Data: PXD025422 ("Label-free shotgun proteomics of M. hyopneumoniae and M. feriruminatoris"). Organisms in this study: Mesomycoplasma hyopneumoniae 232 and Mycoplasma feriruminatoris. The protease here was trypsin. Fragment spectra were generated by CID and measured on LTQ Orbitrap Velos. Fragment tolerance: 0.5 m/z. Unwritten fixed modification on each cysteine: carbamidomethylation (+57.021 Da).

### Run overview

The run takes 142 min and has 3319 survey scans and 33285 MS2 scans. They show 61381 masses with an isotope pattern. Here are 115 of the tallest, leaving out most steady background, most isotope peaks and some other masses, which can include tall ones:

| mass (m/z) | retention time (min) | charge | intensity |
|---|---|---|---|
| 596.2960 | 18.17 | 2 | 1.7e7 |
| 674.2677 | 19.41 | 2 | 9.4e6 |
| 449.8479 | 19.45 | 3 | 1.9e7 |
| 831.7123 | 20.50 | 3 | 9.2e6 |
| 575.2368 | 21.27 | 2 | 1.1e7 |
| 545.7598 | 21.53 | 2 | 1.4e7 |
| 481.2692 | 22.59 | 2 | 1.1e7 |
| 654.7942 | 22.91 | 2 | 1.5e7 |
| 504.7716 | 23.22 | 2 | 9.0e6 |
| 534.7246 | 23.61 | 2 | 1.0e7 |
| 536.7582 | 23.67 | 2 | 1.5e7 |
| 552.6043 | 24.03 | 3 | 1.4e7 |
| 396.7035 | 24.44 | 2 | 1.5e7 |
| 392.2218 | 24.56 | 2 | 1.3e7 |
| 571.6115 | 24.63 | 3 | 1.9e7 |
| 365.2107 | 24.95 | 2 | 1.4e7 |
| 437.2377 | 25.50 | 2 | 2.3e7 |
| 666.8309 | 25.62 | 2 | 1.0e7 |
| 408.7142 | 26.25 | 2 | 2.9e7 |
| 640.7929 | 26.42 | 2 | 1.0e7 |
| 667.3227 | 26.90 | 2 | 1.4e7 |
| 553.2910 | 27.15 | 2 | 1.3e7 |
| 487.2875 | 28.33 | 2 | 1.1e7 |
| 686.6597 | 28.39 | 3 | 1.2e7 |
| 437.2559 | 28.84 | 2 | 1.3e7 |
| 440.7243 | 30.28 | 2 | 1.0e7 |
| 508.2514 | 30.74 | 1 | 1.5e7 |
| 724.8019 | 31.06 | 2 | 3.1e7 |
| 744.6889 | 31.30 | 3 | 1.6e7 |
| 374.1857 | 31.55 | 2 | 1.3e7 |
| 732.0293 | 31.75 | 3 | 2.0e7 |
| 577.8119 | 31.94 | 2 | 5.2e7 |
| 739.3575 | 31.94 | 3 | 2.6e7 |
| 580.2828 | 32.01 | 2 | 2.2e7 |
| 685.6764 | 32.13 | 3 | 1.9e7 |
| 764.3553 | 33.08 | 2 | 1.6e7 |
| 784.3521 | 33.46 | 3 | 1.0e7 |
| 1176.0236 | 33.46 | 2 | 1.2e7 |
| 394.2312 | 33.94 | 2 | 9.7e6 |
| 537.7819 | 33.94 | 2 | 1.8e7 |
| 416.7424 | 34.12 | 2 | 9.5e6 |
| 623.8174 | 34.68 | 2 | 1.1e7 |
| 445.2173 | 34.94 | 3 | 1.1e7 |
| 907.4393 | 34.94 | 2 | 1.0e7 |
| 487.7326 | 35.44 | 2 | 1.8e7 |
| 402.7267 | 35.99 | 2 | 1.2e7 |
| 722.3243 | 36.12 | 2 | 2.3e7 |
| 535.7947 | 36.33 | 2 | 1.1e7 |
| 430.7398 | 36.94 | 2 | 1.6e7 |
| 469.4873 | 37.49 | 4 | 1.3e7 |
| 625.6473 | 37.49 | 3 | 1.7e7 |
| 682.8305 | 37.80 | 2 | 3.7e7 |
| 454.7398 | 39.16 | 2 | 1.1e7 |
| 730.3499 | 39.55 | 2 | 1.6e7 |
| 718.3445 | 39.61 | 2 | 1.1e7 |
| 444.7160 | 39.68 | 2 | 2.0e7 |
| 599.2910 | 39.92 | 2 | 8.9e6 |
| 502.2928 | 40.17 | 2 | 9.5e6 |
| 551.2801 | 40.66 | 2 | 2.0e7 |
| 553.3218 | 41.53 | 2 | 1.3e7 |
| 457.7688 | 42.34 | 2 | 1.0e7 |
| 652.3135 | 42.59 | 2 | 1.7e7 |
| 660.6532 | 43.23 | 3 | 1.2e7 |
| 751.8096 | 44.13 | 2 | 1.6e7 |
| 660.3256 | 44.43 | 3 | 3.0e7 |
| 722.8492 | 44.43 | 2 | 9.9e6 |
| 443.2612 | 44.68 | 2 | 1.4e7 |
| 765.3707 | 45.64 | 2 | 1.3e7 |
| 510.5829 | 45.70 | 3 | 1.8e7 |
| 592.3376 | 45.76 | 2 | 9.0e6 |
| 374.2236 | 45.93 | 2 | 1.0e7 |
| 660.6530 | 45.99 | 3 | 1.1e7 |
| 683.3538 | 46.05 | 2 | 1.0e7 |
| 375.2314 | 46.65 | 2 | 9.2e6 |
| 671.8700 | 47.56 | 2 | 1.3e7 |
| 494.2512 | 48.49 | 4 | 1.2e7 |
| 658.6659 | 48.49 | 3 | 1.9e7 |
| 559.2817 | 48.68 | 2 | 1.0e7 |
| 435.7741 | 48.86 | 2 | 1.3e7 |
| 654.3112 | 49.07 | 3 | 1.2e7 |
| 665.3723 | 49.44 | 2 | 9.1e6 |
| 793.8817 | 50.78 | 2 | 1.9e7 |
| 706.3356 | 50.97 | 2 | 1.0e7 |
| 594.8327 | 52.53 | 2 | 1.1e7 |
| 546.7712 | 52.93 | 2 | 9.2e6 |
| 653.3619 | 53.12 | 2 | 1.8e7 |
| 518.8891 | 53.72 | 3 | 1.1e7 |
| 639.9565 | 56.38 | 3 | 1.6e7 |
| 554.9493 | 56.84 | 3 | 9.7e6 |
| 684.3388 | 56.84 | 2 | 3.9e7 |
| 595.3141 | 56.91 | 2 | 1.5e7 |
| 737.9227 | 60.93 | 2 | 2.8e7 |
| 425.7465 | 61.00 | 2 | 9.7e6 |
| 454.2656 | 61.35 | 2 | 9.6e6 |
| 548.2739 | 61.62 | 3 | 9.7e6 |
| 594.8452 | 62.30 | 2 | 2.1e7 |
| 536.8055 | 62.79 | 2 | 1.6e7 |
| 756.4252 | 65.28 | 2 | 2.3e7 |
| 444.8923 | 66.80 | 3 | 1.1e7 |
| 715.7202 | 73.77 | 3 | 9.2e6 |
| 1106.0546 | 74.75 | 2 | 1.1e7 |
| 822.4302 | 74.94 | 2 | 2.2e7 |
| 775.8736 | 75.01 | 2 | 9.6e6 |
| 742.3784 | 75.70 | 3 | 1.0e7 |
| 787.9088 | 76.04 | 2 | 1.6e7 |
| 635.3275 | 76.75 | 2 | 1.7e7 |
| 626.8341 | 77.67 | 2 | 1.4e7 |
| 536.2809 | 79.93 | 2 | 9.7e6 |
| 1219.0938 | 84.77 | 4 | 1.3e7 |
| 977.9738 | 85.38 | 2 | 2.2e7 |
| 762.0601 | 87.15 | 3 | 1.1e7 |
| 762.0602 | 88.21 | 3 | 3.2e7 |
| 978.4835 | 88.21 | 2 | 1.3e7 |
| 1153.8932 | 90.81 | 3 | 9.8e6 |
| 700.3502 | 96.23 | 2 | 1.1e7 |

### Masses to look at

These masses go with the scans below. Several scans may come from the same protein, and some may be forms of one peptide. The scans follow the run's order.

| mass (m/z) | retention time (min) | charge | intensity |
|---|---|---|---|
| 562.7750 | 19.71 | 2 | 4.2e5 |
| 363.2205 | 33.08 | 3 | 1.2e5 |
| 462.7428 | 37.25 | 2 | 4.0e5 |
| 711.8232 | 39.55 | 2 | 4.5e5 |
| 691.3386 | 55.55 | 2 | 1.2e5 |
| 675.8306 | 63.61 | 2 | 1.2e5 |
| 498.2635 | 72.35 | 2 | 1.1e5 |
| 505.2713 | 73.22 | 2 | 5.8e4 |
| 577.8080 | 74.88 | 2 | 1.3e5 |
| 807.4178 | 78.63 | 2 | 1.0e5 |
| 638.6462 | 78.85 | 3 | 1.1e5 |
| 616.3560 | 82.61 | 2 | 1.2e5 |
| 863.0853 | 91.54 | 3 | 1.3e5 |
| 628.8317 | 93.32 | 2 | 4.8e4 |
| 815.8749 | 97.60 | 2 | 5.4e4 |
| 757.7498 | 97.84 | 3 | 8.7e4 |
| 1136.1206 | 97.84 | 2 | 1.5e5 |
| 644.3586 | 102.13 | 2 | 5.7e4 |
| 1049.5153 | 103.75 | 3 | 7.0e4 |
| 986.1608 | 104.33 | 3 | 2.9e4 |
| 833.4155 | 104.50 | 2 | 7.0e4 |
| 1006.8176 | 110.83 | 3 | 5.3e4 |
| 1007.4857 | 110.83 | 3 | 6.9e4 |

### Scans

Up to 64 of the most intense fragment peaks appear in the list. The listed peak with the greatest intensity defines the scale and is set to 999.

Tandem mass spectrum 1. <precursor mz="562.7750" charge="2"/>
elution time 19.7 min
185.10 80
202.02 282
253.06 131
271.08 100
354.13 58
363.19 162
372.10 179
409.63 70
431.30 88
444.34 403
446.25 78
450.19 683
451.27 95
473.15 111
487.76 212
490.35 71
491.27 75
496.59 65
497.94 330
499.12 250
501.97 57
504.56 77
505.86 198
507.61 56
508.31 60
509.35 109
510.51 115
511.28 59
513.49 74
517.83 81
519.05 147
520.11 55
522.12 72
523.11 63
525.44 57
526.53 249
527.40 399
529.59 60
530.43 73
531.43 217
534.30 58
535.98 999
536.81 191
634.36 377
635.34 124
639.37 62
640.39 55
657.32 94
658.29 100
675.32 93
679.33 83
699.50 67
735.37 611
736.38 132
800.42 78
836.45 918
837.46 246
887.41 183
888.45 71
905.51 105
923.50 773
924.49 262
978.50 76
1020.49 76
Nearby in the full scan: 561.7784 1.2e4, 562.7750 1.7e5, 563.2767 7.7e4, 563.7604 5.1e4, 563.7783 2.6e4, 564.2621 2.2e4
Best candidate: NSSTTAISSEK (99%)
Ion assignments: b2-NH3+ at 185.10 | b2+ at 202.02 | b3-H2O+ at 271.08 | y3+ at 363.19 | b4-H2O+ at 372.10 | y4+ at 450.19 | y4+ isotope at 451.27 | b5-H2O+ at 473.15 | b5+ at 491.27 | y10++ at 505.86 | a6+ at 534.30 | y6+ at 634.36 | y6+ isotope at 635.34 | b7-H2O+ at 657.32 | b7-NH3+ at 658.29 | b7+ at 675.32 | y7+ at 735.37 | y7+ isotope at 736.38 | y8+ at 836.45 | y8+ isotope at 837.46 | y9-H2O+ at 905.51 | y9+ at 923.50 | y9+ isotope at 924.49 | b10+ at 978.50

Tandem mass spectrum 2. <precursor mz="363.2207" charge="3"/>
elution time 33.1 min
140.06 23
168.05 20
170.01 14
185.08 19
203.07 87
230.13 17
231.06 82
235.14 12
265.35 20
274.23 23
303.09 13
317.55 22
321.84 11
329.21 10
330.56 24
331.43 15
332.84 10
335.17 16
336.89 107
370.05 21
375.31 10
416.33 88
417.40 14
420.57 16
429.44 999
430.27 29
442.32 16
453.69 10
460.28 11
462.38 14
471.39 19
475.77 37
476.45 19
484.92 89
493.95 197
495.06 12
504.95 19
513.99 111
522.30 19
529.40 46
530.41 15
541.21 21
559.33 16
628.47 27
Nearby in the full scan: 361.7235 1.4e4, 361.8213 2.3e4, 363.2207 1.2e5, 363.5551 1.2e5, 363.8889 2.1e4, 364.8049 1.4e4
Best candidate: TETQVLLRK (99%)
Ion assignments: a2+ at 203.07 | b2+ at 231.06 | b6++ at 336.89 | y3+ at 416.33 | y3+ isotope at 417.40 | y7++ at 429.44 | y8-H2O++ at 484.92 | y8++ at 493.95 | y4+ at 529.40 | y4+ isotope at 530.41 | b5-H2O+ at 541.21 | y5+ at 628.47

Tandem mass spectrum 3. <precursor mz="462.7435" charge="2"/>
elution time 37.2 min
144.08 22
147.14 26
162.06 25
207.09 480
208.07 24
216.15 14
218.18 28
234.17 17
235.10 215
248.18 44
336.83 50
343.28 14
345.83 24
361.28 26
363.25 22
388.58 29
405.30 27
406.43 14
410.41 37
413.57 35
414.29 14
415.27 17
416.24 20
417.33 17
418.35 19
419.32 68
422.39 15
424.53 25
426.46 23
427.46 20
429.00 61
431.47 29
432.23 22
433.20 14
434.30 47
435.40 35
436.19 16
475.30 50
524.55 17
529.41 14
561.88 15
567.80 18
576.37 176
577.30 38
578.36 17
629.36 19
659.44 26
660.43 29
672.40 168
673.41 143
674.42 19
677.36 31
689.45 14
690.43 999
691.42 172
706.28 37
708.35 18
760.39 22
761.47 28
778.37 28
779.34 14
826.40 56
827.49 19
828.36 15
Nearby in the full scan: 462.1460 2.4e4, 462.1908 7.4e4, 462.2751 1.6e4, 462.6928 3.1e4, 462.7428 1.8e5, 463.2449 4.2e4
Best candidate: SFNTNITK (99%)
Ion assignments: y1+ at 147.14 | a2+ at 207.09 | b2+ at 235.10 | y2+ at 248.18 | y6++ at 345.83 | y3+ at 361.28 | y7++ at 419.32 | y4+ at 475.30 | y5+ at 576.37 | y5+ isotope at 577.30 | y6-H2O+ at 672.40 | b6+ at 677.36 | y6+ at 690.43 | y6+ isotope at 691.42 | b7-H2O+ at 760.39 | b7+ at 778.37 | b7+ isotope at 779.34

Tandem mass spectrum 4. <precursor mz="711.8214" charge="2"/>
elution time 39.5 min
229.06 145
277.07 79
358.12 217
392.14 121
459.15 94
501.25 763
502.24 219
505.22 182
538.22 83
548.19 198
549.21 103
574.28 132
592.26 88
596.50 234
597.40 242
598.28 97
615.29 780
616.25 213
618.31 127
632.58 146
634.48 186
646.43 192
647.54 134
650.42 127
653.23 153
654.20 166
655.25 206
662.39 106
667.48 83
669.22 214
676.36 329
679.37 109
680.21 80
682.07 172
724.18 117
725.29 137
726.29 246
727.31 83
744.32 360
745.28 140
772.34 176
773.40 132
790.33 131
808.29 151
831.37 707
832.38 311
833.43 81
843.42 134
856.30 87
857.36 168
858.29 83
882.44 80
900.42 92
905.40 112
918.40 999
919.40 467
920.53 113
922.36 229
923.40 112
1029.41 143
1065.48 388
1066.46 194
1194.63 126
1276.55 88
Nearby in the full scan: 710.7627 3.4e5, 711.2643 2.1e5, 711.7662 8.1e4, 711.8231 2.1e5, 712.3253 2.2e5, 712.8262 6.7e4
Best candidate: IDEFSSENPQEK (99%)
Ion assignments: b2+ at 229.06 | b3+ at 358.12 | y4+ at 501.25 | y4+ isotope at 502.24 | b4+ at 505.22 | b5-H2O+ at 574.28 | b5+ at 592.26 | y5+ at 615.29 | y5+ isotope at 616.25 | y11++ at 655.25 | b6+ at 679.37 | y6-H2O+ at 726.29 | y6+ at 744.32 | y6+ isotope at 745.28 | b7-H2O+ at 790.33 | b7+ at 808.29 | y7+ at 831.37 | y7+ isotope at 832.38 | y8-H2O+ at 900.42 | b8-NH3+ at 905.40 | y8+ at 918.40 | y8+ isotope at 919.40 | b8+ at 922.36 | b8+ isotope at 923.40 | y9+ at 1065.48 | y9+ isotope at 1066.46 | y10+ at 1194.63 | b11+ at 1276.55

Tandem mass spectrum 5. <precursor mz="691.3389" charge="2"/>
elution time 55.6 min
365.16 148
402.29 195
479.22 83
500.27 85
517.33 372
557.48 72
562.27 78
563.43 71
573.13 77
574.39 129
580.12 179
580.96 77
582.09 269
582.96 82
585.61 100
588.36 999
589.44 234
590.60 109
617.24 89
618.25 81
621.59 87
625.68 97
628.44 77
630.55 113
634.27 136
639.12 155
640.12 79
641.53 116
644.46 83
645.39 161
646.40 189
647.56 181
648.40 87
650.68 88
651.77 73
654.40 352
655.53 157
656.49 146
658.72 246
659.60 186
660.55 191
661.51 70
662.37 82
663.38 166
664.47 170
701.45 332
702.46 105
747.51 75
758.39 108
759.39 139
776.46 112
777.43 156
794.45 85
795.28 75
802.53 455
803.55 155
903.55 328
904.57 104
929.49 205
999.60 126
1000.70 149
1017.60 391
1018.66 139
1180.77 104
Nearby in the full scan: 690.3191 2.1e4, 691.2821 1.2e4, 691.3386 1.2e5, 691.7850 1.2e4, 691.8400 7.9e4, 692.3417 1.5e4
Best candidate: NSYNTTIADLNR (99%)
Ion assignments: b3+ at 365.16 | y3+ at 402.29 | b4+ at 479.22 | y4-NH3+ or y9-H2O++ at 500.27 | y4+ at 517.33 | b5-H2O+ at 562.27 | y5+ at 588.36 | y5+ isotope at 589.44 | b6-H2O+ at 663.38 | y6+ at 701.45 | y6+ isotope at 702.46 | b7-H2O+ at 776.46 | b7-NH3+ at 777.43 | b7+ at 794.45 | y7+ at 802.53 | y7+ isotope at 803.55 | y8+ at 903.55 | y8+ isotope at 904.57 | y9-H2O+ at 999.60 | y9+ at 1017.60 | y9+ isotope at 1018.66 | y10+ at 1180.77

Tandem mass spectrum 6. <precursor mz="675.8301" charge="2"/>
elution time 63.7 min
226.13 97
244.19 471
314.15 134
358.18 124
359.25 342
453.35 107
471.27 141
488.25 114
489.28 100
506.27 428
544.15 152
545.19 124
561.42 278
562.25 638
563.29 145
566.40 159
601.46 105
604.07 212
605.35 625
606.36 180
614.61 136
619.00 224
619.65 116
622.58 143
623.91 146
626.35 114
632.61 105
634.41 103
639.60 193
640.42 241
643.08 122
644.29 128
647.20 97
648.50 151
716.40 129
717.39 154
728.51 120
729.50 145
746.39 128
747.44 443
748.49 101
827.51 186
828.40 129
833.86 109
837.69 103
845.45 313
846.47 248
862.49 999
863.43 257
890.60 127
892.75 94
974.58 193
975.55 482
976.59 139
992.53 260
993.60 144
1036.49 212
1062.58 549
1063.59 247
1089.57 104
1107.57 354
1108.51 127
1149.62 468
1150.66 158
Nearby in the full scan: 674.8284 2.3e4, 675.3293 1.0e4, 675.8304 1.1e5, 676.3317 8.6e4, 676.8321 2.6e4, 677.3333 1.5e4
Best candidate: NSSSLDAAVFDPK (99%)
Ion assignments: y2-H2O+ at 226.13 | y2+ at 244.19 | b4-H2O+ at 358.18 | y3+ at 359.25 | b5-H2O+ at 471.27 | y4-H2O+ or y9++ at 488.25 | y4+ at 506.27 | y5+ at 605.35 | y5+ isotope at 606.36 | y12++ at 619.00 | b8+ at 746.39 | y7+ at 747.44 | y7+ isotope at 748.49 | b9-H2O+ at 827.51 | b9+ at 845.45 | y8+ at 862.49 | y8+ isotope at 863.43 | b10-H2O+ at 974.58 | y9+ at 975.55 | y9+ isotope at 976.59 | b10+ at 992.53 | b10+ isotope at 993.60 | y10+ at 1062.58 | y10+ isotope at 1063.59 | b11-H2O+ at 1089.57 | b11+ at 1107.57 | b11+ isotope at 1108.51 | y11+ at 1149.62 | y11+ isotope at 1150.66

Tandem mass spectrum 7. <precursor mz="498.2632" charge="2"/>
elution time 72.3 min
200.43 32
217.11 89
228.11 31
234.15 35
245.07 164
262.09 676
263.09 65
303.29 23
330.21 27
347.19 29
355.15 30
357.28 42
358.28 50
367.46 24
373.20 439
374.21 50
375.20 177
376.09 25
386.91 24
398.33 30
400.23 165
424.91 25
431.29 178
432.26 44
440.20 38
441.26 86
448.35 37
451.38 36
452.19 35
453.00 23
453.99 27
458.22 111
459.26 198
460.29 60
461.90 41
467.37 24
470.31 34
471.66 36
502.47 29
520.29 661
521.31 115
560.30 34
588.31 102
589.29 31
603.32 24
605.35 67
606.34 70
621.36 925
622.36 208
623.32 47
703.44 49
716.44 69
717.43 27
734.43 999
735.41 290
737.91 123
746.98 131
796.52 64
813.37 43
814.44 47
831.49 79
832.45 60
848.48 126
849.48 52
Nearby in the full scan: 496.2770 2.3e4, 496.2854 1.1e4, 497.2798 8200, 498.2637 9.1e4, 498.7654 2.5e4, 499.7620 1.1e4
Best candidate: FNLTFPEK (99%)
Ion assignments: a2+ at 234.15 | b2-NH3+ at 245.07 | b2+ at 262.09 | a3+ at 347.19 | b3-H2O+ at 357.28 | b3-NH3+ at 358.28 | y3+ at 373.20 | y3+ isotope at 374.21 | b3+ at 375.20 | b3+ isotope at 376.09 | b4-H2O+ at 458.22 | b4-NH3+ at 459.26 | b4-NH3+ isotope at 460.29 | y4+ at 520.29 | y4+ isotope at 521.31 | y5-H2O+ at 603.32 | b5-H2O+ at 605.35 | b5-NH3+ at 606.34 | y5+ at 621.36 | y5+ isotope at 622.36 | b6-NH3+ at 703.44 | y6-H2O+ at 716.44 | y6+ at 734.43 | y6+ isotope at 735.41 | y7+ at 848.48

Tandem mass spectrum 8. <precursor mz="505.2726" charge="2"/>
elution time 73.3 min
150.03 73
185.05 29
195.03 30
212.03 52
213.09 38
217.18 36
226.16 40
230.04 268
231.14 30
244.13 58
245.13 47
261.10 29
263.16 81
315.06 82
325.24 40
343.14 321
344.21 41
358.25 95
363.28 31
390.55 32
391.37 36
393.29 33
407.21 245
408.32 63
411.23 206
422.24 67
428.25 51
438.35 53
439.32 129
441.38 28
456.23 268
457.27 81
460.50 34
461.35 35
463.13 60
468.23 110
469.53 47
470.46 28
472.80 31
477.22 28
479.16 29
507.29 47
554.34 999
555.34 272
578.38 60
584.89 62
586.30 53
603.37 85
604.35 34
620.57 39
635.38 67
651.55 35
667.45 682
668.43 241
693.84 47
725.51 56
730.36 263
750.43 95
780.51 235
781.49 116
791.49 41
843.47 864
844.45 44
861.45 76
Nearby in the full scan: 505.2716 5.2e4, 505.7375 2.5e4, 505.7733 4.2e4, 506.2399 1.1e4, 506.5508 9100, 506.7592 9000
Best candidate: DNLIFPYK (95%)
Ion assignments: b2-H2O+ at 212.03 | b2+ at 230.04 | a3+ at 315.06 | b3-H2O+ at 325.24 | b3+ at 343.14 | y3+ at 407.21 | y3+ isotope at 408.32 | a4+ at 428.25 | b4-NH3+ at 439.32 | b4+ at 456.23 | b4+ isotope at 457.27 | y4+ at 554.34 | y4+ isotope at 555.34 | b5-NH3+ at 586.30 | b5+ at 603.37 | b5+ isotope at 604.35 | y5+ at 667.45 | y5+ isotope at 668.43 | y6+ at 780.51 | y6+ isotope at 781.49

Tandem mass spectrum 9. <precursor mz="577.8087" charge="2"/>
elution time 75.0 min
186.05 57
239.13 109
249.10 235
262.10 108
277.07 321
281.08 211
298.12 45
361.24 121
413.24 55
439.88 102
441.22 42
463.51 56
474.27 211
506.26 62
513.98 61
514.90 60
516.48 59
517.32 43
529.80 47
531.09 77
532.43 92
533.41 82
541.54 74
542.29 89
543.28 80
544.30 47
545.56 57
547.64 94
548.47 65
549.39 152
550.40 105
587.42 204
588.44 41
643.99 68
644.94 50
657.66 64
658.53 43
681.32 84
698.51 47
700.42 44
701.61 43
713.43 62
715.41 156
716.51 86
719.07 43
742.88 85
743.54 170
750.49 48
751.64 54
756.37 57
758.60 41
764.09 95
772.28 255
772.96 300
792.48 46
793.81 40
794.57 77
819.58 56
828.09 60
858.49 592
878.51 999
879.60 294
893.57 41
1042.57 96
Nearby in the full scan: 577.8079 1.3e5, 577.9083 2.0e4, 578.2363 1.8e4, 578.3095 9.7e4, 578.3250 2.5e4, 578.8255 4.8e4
Best candidate: FEYQLLVDK (99%)
Ion assignments: a2+ at 249.10 | y2+ at 262.10 | b2+ at 277.07 | y3+ at 361.24 | y7++ at 439.88 | y4+ at 474.27 | y5+ at 587.42 | y5+ isotope at 588.44 | b5+ at 681.32 | y6+ at 715.41 | y6+ isotope at 716.51 | y7+ at 878.51 | y7+ isotope at 879.60 | b7+ at 893.57

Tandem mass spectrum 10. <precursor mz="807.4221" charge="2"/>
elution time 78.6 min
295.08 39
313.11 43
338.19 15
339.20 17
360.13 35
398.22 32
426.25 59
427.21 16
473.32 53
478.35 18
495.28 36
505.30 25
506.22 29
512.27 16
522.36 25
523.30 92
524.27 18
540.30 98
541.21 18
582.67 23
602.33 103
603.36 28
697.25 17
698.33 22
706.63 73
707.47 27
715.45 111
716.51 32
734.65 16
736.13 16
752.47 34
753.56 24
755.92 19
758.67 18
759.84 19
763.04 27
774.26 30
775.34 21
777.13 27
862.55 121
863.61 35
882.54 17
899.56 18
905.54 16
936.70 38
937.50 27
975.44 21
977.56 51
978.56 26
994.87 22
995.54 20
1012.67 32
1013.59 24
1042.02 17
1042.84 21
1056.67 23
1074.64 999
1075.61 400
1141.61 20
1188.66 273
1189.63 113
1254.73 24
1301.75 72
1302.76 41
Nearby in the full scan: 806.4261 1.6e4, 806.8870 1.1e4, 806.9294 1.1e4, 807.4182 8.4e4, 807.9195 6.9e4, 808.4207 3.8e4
Best candidate: PSQLNPDFLEIQGR (99%)
Ion assignments: b3+ at 313.11 | y3+ at 360.13 | a4+ at 398.22 | b4+ at 426.25 | b4+ isotope at 427.21 | y4+ at 473.32 | b5-H2O+ at 522.36 | b5-NH3+ at 523.30 | b5-NH3+ isotope at 524.27 | b5+ at 540.30 | b5+ isotope at 541.21 | y5+ at 602.33 | y5+ isotope at 603.36 | y6-NH3+ at 698.33 | y6+ at 715.45 | y6+ isotope at 716.51 | b7+ at 752.47 | y7+ at 862.55 | y7+ isotope at 863.61 | y8+ at 977.56 | y8+ isotope at 978.56 | b9-NH3+ at 995.54 | b9+ at 1012.67 | b9+ isotope at 1013.59 | y9-H2O+ at 1056.67 | y9+ at 1074.64 | y9+ isotope at 1075.61 | b10+ at 1141.61 | y10+ at 1188.66 | y10+ isotope at 1189.63 | b11+ at 1254.73 | y11+ at 1301.75 | y11+ isotope at 1302.76

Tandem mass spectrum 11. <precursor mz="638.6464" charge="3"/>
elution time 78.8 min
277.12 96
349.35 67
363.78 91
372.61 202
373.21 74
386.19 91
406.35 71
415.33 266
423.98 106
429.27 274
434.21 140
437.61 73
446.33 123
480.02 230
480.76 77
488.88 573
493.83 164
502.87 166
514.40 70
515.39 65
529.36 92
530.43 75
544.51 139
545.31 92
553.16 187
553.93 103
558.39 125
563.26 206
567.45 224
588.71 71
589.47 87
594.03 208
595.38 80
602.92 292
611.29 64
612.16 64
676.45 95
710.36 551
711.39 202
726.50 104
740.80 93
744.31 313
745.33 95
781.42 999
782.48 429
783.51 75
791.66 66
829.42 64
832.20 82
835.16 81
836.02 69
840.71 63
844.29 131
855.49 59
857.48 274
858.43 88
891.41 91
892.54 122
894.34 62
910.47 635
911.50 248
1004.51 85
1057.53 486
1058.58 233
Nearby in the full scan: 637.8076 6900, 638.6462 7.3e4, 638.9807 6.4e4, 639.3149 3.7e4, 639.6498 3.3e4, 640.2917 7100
Best candidate: NRDKDDIFEAFETVSK (99%)
Ion assignments: b3+ at 386.19 | b7++ at 429.27 | y4+ at 434.21 | b8++ at 502.87 | b4+ at 514.40 | y9++ at 529.36 | b9-H2O++ at 558.39 | y5+ at 563.26 | b9++ at 567.45 | b10++ at 602.92 | b5-H2O+ at 611.29 | b11++ at 676.45 | y6+ at 710.36 | y6+ isotope at 711.39 | b12++ at 740.80 | b6+ at 744.31 | b6+ isotope at 745.33 | y7+ at 781.42 | y7+ isotope at 782.48 | a7+ at 829.42 | b7+ at 857.48 | b7+ isotope at 858.43 | y8+ at 910.47 | y8+ isotope at 911.50 | b8+ at 1004.51 | y9+ at 1057.53 | y9+ isotope at 1058.58

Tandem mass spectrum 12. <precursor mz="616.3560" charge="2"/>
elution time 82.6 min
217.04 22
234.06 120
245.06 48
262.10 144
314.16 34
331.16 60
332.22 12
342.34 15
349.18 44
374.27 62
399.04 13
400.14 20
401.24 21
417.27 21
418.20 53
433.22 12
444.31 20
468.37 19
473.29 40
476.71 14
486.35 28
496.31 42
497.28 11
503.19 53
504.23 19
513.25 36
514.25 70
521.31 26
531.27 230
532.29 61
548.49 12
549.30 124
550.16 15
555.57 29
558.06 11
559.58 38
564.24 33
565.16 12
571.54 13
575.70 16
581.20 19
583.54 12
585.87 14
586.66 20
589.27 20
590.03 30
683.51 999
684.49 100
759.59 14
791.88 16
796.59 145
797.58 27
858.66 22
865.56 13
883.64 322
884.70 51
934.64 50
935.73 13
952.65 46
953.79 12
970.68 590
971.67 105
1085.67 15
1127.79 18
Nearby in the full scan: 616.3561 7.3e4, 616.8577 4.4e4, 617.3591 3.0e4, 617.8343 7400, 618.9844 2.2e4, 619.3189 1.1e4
Best candidate: NFSSLPIVNLK (99%)
Ion assignments: a2+ at 234.06 | b2-NH3+ at 245.06 | b2+ at 262.10 | b3-H2O+ at 331.16 | b3+ at 349.18 | y3+ at 374.27 | b4-H2O+ at 418.20 | y4+ at 473.29 | a5+ at 521.31 | b5-H2O+ at 531.27 | b5+ at 549.30 | b5+ isotope at 550.16 | y10++ at 559.58 | y6+ at 683.51 | y6+ isotope at 684.49 | y7+ at 796.59 | y7+ isotope at 797.58 | y8+ at 883.64 | y8+ isotope at 884.70 | y9-H2O+ at 952.65 | y9-H2O+ isotope at 953.79 | y9+ at 970.68 | y9+ isotope at 971.67 | b10+ at 1085.67

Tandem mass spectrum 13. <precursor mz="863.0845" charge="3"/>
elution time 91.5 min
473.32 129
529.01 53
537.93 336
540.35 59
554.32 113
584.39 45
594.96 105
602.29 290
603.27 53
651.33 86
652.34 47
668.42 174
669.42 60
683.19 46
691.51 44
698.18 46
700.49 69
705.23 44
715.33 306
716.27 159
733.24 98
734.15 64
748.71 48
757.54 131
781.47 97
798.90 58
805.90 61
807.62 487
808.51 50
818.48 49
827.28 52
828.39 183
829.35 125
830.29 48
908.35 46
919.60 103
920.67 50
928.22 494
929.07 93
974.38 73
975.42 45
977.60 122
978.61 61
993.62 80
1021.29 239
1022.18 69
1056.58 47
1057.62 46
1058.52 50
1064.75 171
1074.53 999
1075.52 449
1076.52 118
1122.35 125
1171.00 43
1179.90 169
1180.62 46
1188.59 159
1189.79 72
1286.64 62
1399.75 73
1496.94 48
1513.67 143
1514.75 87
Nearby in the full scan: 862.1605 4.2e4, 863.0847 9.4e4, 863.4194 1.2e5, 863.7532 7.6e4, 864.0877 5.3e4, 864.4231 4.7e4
Compared with scan 10, the neutral mass is about 973.40 Da heavier. The peaks in common include that scan's y4+, y5+, y8+, y9+ and y10+. Shifted by that mass: scan 10's b3+ to 1286.64 (b11+ here), b4+ to 1399.75 (b12+ here), b5+ to 1513.67 (b13+ here).
Best candidate: NDDDSWIKPSQLNPDFLEIQGR (99%)
Ion assignments: y4+ at 473.32 | y9++ at 537.93 | y5-H2O+ at 584.39 | y10++ at 594.96 | y5+ at 602.29 | y5+ isotope at 603.27 | y11++ at 651.33 | b12++ at 700.49 | a6+ at 705.23 | y6+ or y12++ at 715.33 | b6+ at 733.24 | b13++ at 757.54 | b14++ at 805.90 | y14++ at 807.62 | b7-H2O+ at 828.39 | b7-H2O+ isotope at 829.35 | y16++ at 928.22 | b8+ at 974.38 | b8+ isotope at 975.42 | y8+ at 977.60 | y8+ isotope at 978.61 | b17++ at 993.62 | y17++ at 1021.29 | y18++ at 1064.75 | y9+ at 1074.53 | y9+ isotope at 1075.52 | y19++ at 1122.35 | y20++ at 1179.90 | y10+ at 1188.59 | y10+ isotope at 1189.79 | b11+ at 1286.64 | b12+ at 1399.75 | b13+ at 1513.67 | b13+ isotope at 1514.75

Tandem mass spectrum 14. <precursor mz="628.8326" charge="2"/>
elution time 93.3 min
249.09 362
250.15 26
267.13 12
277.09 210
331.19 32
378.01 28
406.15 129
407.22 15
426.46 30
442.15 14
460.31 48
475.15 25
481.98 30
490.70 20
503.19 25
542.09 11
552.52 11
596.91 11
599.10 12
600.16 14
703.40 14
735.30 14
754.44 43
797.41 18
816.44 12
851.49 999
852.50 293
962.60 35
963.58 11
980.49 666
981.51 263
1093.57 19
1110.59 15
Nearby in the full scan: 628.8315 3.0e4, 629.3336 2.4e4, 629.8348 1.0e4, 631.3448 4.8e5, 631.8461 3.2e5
Best candidate: YIEPFFEALK (99%)
Ion assignments: a2+ at 249.09 | b2+ at 277.09 | y3+ at 331.19 | b3+ at 406.15 | b3+ isotope at 407.22 | y7++ at 426.46 | y4+ at 460.31 | a4+ at 475.15 | y8-H2O++ at 481.98 | y8++ at 490.70 | b4+ at 503.19 | y6+ at 754.44 | b6+ at 797.41 | y7+ at 851.49 | y7+ isotope at 852.50 | y8-H2O+ at 962.60 | y8-H2O+ isotope at 963.58 | y8+ at 980.49 | y8+ isotope at 981.51

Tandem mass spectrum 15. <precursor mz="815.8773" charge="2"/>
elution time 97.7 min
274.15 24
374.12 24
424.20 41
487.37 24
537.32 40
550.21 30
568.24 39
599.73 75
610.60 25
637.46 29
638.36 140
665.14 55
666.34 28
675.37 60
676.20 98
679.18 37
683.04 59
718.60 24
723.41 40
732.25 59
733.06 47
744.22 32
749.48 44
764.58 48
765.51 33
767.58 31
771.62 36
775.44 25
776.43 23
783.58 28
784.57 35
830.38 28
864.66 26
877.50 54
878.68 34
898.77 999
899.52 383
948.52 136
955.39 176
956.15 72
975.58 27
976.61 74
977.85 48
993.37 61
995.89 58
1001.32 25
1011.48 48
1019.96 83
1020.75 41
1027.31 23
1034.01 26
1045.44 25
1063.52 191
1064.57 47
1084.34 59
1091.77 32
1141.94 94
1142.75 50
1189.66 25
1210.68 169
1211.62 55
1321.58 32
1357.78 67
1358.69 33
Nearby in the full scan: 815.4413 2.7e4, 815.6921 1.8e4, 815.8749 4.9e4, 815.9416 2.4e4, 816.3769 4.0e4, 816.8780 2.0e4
Best candidate: SGEFFDFYTLNYK (99%)
Ion assignments: b3+ at 274.15 | y3+ at 424.20 | y4+ at 537.32 | b5-H2O+ at 550.21 | b5+ at 568.24 | y5+ at 638.36 | b7+ at 830.38 | y7+ at 948.52 | b8+ at 993.37 | y8-H2O+ at 1045.44 | y8+ at 1063.52 | y8+ isotope at 1064.57 | y9+ at 1210.68 | y9+ isotope at 1211.62 | b11+ at 1321.58 | y10+ at 1357.78 | y10+ isotope at 1358.69

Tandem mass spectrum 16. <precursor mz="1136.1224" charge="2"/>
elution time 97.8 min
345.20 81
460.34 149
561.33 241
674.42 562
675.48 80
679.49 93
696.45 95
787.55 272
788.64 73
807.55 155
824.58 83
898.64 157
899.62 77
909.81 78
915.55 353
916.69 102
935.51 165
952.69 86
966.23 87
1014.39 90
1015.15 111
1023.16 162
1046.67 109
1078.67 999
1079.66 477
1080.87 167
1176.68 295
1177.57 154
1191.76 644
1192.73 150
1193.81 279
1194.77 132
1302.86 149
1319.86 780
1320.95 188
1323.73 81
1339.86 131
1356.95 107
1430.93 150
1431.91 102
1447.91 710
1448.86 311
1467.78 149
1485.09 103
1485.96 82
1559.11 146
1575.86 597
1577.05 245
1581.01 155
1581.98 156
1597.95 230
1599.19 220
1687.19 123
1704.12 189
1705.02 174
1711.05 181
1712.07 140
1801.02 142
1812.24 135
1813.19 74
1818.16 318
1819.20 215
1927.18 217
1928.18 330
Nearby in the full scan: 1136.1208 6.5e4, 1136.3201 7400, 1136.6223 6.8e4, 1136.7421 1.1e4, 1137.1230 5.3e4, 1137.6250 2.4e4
Best candidate: LLNLNQQQQIYQILTDPTK (99%)
Ion assignments: y3+ at 345.20 | y4+ at 460.34 | y5+ at 561.33 | y6+ at 674.42 | y6+ isotope at 675.48 | b6-NH3+ at 679.49 | b6+ at 696.45 | y7+ at 787.55 | b7-NH3+ at 807.55 | b7+ at 824.58 | y8-NH3+ at 898.64 | y8-NH3+ isotope at 899.62 | y15++ at 909.81 | y8+ at 915.55 | y8+ isotope at 916.69 | b8-NH3+ at 935.51 | b8+ at 952.69 | y16++ at 966.23 | y17++ at 1023.16 | y9+ at 1078.67 | y9+ isotope at 1079.66 | b10-NH3+ at 1176.68 | b10-NH3+ isotope at 1177.57 | y10+ at 1191.76 | y10+ isotope at 1192.73 | b10+ at 1193.81 | b10+ isotope at 1194.77 | y11-NH3+ at 1302.86 | y11+ at 1319.86 | y11+ isotope at 1320.95 | b11-NH3+ at 1339.86 | b11+ at 1356.95 | y12-NH3+ at 1430.93 | y12-NH3+ isotope at 1431.91 | y12+ at 1447.91 | y12+ isotope at 1448.86 | b12-NH3+ at 1467.78 | y13+ at 1575.86 | y13+ isotope at 1577.05 | b13-NH3+ at 1581.01 | b13-NH3+ isotope at 1581.98 | b13+ at 1597.95 | y14+ at 1704.12 | y14+ isotope at 1705.02 | b14+ at 1711.05 | b14+ isotope at 1712.07 | y15-NH3+ at 1801.02 | y15+ at 1818.16 | y15+ isotope at 1819.20 | b16+ at 1927.18

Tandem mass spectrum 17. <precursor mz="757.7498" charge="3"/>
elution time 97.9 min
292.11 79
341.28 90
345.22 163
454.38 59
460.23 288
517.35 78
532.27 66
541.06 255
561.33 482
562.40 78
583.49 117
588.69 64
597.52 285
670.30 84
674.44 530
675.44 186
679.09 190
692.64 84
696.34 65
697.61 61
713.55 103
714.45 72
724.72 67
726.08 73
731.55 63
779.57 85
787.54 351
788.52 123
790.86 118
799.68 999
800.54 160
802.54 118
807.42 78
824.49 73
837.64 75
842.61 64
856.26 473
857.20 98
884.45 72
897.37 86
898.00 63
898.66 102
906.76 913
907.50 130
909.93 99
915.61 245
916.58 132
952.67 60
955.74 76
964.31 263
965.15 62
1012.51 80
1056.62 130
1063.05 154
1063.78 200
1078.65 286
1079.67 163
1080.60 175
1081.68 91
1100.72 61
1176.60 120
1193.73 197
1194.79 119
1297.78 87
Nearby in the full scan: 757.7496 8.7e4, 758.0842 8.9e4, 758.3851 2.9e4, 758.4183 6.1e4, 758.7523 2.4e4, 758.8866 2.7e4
Same neutral mass as scan 16, in a different charge state and at about the same time. Shared peaks include that scan's y3+, y4+, y5+, y6+, y7+, y8+, y9+ and y15++.
Best candidate: LLNLNQQQQIYQILTDPTK (99%)
Ion assignments: b3+ at 341.28 | y3+ at 345.22 | b4+ at 454.38 | y4+ at 460.23 | b9++ at 541.06 | y5+ at 561.33 | y5+ isotope at 562.40 | b10++ at 597.52 | y6+ at 674.44 | y6+ isotope at 675.44 | b11++ at 679.09 | b6+ at 696.34 | y12++ at 724.72 | y13-H2O++ at 779.57 | y7+ at 787.54 | b13++ at 799.68 | b7-NH3+ at 807.42 | b7+ at 824.49 | b14++ at 856.26 | b15++ at 906.76 | y15++ at 909.93 | y8+ at 915.61 | y8+ isotope at 916.58 | b8+ at 952.67 | b16++ at 964.31 | b17++ at 1012.51 | b18++ at 1063.05 | y9+ at 1078.65 | b9+ at 1080.60 | b9+ isotope at 1081.68 | b10+ at 1193.73 | b10+ isotope at 1194.79

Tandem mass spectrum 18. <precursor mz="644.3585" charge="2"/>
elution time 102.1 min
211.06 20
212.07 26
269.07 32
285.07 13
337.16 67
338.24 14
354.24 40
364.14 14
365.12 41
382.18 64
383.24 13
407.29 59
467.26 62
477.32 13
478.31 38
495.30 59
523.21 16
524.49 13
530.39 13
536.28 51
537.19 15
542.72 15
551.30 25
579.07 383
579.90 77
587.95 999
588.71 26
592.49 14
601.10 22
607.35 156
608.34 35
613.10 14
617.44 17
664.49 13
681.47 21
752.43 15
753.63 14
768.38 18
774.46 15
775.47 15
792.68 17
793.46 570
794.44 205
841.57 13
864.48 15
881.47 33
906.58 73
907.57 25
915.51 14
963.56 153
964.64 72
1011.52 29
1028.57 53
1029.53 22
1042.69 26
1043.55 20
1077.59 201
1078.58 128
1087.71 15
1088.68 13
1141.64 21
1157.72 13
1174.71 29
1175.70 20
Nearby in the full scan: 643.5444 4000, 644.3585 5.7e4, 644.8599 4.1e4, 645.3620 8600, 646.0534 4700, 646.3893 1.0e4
Best candidate: LPNGIWAEFLK (99%)
Ion assignments: a4+ at 354.24 | b4-NH3+ at 365.12 | b4+ at 382.18 | b4+ isotope at 383.24 | y3+ at 407.29 | a5+ at 467.26 | b5-NH3+ at 478.31 | b5+ at 495.30 | y4+ at 536.28 | y4+ isotope at 537.19 | y10-H2O++ at 579.07 | y10++ at 587.95 | y5+ at 607.35 | y5+ isotope at 608.34 | b6+ at 681.47 | b7+ at 752.43 | y6+ at 793.46 | y6+ isotope at 794.44 | b8+ at 881.47 | y7+ at 906.58 | y7+ isotope at 907.57 | y8+ at 963.56 | y8+ isotope at 964.64 | b9-NH3+ at 1011.52 | b9+ at 1028.57 | b9+ isotope at 1029.53 | y9+ at 1077.59 | y9+ isotope at 1078.58 | b10+ at 1141.64 | y10+ at 1174.71 | y10+ isotope at 1175.70

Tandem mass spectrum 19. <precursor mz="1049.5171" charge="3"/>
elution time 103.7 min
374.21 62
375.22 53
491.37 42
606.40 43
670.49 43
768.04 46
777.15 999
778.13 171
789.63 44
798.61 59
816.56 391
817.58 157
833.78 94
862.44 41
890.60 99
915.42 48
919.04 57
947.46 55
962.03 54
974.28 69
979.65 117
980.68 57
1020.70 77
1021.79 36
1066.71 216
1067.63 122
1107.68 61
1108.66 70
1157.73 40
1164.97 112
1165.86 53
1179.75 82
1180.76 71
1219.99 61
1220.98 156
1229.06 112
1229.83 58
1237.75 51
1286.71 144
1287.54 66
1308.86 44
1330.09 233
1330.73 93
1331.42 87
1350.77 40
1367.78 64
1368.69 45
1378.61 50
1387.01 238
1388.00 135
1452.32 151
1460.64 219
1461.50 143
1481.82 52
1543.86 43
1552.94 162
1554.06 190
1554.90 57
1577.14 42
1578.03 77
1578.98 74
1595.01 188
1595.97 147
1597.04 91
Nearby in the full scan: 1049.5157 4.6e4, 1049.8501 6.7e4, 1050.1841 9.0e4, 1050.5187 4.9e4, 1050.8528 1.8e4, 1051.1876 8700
Best candidate: INFNSDQNSSFINIPFEISYPLDSEKK (99%)
Ion assignments: y4+ at 491.37 | y5+ at 606.40 | y13-H2O++ at 768.04 | y13++ at 777.15 | y7-H2O+ at 798.61 | y7+ at 816.56 | y7+ isotope at 817.58 | y14++ at 833.78 | y15++ at 890.60 | b8-H2O+ at 915.42 | y8+ at 979.65 | y8+ isotope at 980.68 | y9+ at 1066.71 | y9+ isotope at 1067.63 | y20++ at 1164.97 | y10+ at 1179.75 | y10+ isotope at 1180.76 | y21++ at 1229.06 | y11+ at 1308.86 | y23++ at 1330.09 | b12-NH3+ at 1350.77 | b12+ at 1367.78 | b12+ isotope at 1368.69 | y24++ at 1387.01 | y25++ at 1460.64 | b13+ at 1481.82 | y13+ at 1552.94 | y13+ isotope at 1554.06 | b14+ at 1595.01 | b14+ isotope at 1595.97

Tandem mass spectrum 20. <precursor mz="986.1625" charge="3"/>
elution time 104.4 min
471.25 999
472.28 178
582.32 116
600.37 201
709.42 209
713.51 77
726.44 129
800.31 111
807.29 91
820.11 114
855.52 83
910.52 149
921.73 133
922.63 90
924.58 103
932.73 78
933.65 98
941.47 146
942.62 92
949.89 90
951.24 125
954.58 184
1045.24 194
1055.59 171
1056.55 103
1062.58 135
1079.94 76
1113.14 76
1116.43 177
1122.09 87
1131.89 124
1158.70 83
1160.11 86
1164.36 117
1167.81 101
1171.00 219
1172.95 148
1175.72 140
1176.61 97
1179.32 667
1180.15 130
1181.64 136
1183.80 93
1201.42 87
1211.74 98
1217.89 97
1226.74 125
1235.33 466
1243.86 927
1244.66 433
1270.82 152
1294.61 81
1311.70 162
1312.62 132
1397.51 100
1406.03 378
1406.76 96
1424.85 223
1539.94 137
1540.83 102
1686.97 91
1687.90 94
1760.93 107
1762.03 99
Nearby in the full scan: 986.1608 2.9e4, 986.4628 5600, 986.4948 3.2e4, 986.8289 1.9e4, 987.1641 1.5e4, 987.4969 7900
Best candidate: NALNSLLNNDLELDFSQNNNLEPNIK (99%)
Ion assignments: y4+ at 471.25 | y4+ isotope at 472.28 | y5-H2O+ at 582.32 | y5+ at 600.37 | b7-NH3+ or y12++ at 709.42 | y6+ at 713.51 | b7+ at 726.44 | y8-NH3+ at 924.58 | y8+ at 941.47 | y8+ isotope at 942.62 | b9+ at 954.58 | y9+ at 1055.59 | y9+ isotope at 1056.55 | y19++ at 1116.43 | y20++ at 1172.95 | b21++ at 1179.32 | y10+ at 1183.80 | b22++ at 1243.86 | y11+ at 1270.82 | b12-NH3+ at 1294.61 | b12+ at 1311.70 | b12+ isotope at 1312.62 | b25++ at 1406.03 | b13-H2O+ at 1406.76 | b13+ at 1424.85 | b14+ at 1539.94 | b14+ isotope at 1540.83 | b15+ at 1686.97 | b15+ isotope at 1687.90

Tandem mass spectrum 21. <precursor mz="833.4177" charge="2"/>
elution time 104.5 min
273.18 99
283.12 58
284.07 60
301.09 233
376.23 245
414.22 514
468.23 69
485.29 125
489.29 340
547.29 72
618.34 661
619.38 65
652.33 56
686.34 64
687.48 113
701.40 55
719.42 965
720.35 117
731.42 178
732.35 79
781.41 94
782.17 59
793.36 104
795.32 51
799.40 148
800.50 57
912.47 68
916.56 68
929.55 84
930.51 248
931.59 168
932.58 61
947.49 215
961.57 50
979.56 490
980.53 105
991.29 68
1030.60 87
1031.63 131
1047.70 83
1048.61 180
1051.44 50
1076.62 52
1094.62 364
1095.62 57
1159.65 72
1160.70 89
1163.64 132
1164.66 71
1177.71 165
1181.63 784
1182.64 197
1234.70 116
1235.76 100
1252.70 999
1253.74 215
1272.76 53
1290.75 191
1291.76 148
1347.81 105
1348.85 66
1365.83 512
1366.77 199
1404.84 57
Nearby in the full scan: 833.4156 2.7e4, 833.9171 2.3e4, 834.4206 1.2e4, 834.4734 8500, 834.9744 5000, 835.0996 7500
Best candidate: NWLASDFLTEINSR (99%)
Ion assignments: a2+ at 273.18 | b2-H2O+ at 283.12 | b2-NH3+ at 284.07 | b2+ at 301.09 | y3+ at 376.23 | b3+ at 414.22 | b4-NH3+ at 468.23 | b4+ at 485.29 | y4+ at 489.29 | y5+ at 618.34 | y5+ isotope at 619.38 | b6+ at 687.48 | y6-H2O+ at 701.40 | y6+ at 719.42 | y6+ isotope at 720.35 | b8-H2O+ at 929.55 | b8-NH3+ at 930.51 | b8-NH3+ isotope at 931.59 | b8+ at 947.49 | y8-H2O+ at 961.57 | y8+ at 979.56 | y8+ isotope at 980.53 | b9-H2O+ at 1030.60 | b9-NH3+ at 1031.63 | b9+ at 1048.61 | y9-H2O+ at 1076.62 | y9+ at 1094.62 | y9+ isotope at 1095.62 | b10-H2O+ at 1159.65 | y10-H2O+ at 1163.64 | b10+ at 1177.71 | y10+ at 1181.63 | y10+ isotope at 1182.64 | y11-H2O+ at 1234.70 | y11-H2O+ isotope at 1235.76 | y11+ at 1252.70 | y11+ isotope at 1253.74 | b11-H2O+ at 1272.76 | b11+ at 1290.75 | b11+ isotope at 1291.76 | y12-H2O+ at 1347.81 | y12-H2O+ isotope at 1348.85 | y12+ at 1365.83 | y12+ isotope at 1366.77 | b12+ at 1404.84

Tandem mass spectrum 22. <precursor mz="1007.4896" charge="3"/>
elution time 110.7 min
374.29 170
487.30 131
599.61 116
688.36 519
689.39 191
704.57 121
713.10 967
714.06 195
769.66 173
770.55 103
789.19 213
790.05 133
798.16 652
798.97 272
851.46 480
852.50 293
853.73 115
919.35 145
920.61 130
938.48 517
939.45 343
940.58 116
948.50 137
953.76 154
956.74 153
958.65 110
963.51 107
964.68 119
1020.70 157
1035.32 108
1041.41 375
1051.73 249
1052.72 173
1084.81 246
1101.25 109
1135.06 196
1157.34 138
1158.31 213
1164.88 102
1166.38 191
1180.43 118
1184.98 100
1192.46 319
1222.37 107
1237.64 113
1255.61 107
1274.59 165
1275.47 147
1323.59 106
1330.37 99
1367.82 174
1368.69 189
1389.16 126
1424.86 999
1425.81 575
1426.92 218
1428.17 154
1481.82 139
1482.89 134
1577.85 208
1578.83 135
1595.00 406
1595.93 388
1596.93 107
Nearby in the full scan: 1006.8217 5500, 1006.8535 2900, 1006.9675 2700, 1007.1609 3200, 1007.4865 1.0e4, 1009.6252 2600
Best candidate: INFNSDQN[+0.9840]SSFINIPFEISYPLDSEK with an M+1 precursor (40%); else IN[+0.9840]FNSDQNSSFINIPFEISYPLDSEK with an M+1 precursor (15%); else INFN[+0.9840]SDQNSSFINIPFEISYPLDSEK with an M+1 precursor (15%); else INFNSDQNSSFIN[+0.9840]IPFEISYPLDSEK with an M+1 precursor (5%)
Ion assignments (top candidate): y6+ at 688.36 | y6+ isotope at 689.39 | y12++ at 713.10 | y13++ at 769.66 | b14++ at 798.16 | y7+ at 851.46 | y7+ isotope at 852.50 | b16++ or y8-H2O+ at 920.61 | y8+ at 938.48 | y8+ isotope at 939.45 | y16++ at 956.74 | b18++ at 1041.41 | y9+ at 1051.73 | y9+ isotope at 1052.72 | y19++ at 1101.25 | y10+ at 1180.43 | b11-H2O+ at 1237.64 | b11+ at 1255.61 | y23++ at 1323.59 | b12+ at 1368.69 | y12+ at 1424.86 | y12+ isotope at 1425.81

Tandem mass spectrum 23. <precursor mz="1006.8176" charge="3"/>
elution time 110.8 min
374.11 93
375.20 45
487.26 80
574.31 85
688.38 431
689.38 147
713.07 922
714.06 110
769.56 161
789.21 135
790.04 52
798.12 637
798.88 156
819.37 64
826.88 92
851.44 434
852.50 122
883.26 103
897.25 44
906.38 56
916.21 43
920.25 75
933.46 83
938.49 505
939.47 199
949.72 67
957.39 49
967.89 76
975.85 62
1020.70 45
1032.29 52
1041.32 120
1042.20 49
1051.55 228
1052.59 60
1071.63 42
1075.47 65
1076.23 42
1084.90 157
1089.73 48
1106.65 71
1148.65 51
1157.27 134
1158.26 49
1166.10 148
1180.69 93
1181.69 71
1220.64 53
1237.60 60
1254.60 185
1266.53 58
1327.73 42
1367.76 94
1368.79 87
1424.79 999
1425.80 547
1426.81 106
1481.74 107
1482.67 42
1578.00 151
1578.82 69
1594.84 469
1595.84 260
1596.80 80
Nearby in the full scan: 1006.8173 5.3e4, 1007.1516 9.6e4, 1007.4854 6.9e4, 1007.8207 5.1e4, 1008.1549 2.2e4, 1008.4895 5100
Compared with scan 19, the neutral mass is about 128.10 Da lighter. Recurring here: scan 19's b12+, b13+ and b14+. Moved by the same mass: that scan's y7+ to 688.38 (y6+ here), y8+ to 851.44 (y7+ here), y9+ to 938.49 (y8+ here), y10+ to 1051.55 (y9+ here), y11+ to 1180.69 (y10+ here).
Best candidate: INFNSDQNSSFINIPFEISYPLDSEK (99%)
Ion assignments: y5-NH3+ at 574.31 | y6+ at 688.38 | y6+ isotope at 689.38 | y12++ at 713.07 | y13++ at 769.56 | b14-H2O++ at 789.21 | b14++ at 798.12 | b7+ at 819.37 | y14++ at 826.88 | y7+ at 851.44 | y7+ isotope at 852.50 | y15++ at 883.26 | b16++ at 920.25 | b8+ at 933.46 | y8+ at 938.49 | y8+ isotope at 939.47 | b18++ at 1041.32 | y9+ at 1051.55 | y9+ isotope at 1052.59 | b19-H2O++ at 1075.47 | b19++ at 1084.90 | b20-H2O++ at 1157.27 | b20++ at 1166.10 | y10+ at 1180.69 | y10+ isotope at 1181.69 | b11-NH3+ at 1237.60 | b11+ at 1254.60 | y11+ at 1327.73 | b12+ at 1367.76 | b12+ isotope at 1368.79 | y12+ at 1424.79 | y12+ isotope at 1425.80 | b13+ at 1481.74 | b13+ isotope at 1482.67 | b14+ at 1594.84 | b14+ isotope at 1595.84

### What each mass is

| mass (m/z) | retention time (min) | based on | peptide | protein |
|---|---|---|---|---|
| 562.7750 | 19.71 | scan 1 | NSSTTAISSEK | P95 |
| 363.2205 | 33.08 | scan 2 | TETQVLLRK | P95 |
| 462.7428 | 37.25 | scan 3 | SFNTNITK | P95 |
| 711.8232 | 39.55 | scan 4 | IDEFSSENPQEK | P95 |
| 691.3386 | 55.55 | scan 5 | NSYNTTIADLNR | P95 |
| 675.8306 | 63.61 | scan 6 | NSSSLDAAVFDPK | P95 |
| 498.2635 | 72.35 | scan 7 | FNLTFPEK | P95 |
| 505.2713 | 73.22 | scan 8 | DNLIFPYK | P95 |
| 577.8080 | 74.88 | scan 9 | FEYQLLVDK | P95 |
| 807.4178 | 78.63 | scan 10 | PSQLNPDFLEIQGR | P95 |
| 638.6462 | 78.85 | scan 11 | NRDKDDIFEAFETVSK | P95 |
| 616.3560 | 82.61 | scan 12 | NFSSLPIVNLK | P95 |
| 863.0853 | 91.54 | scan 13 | NDDDSWIKPSQLNPDFLEIQGR | P95 |
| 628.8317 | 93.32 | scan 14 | YIEPFFEALK | P95 |
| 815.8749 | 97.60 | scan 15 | SGEFFDFYTLNYK | P95 |
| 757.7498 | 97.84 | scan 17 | LLNLNQQQQIYQILTDPTK | P95 |
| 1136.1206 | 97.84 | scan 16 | LLNLNQQQQIYQILTDPTK | P95 |
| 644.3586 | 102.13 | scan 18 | LPNGIWAEFLK | P95 |
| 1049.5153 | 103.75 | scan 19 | INFNSDQNSSFINIPFEISYPLDSEKK | P95 |
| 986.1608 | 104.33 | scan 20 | NALNSLLNNDLELDFSQNNNLEPNIK | P95 |
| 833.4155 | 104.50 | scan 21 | NWLASDFLTEINSR | P95 |
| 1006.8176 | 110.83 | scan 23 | INFNSDQNSSFINIPFEISYPLDSEK | P95 |
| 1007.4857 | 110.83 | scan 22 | INFNSDQN[+0.9840]SSFINIPFEISYPLDSEK with an M+1 precursor (only a guess) | P95, if the peptide is right |

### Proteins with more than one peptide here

- Scans 1, 2, 3, 4, 5, 6, 7, 8, 9, 10, 11, 12, 13, 14, 15, 16, 17, 18, 19, 20, 21 and 23: 21 peptides of P95 outer membrane protein (P95, Q601C2, Mesomycoplasma hyopneumoniae). These scans cover residues 49-60, 97-109, 116-126, 199-212, 245-252, 258-279, 293-300, 333-344, 376-401, 404-439, 444-452, 455-478, 484-499, 505-531, 593-602 and 627-637 of its 1144 residues. Scan 22 may belong here too.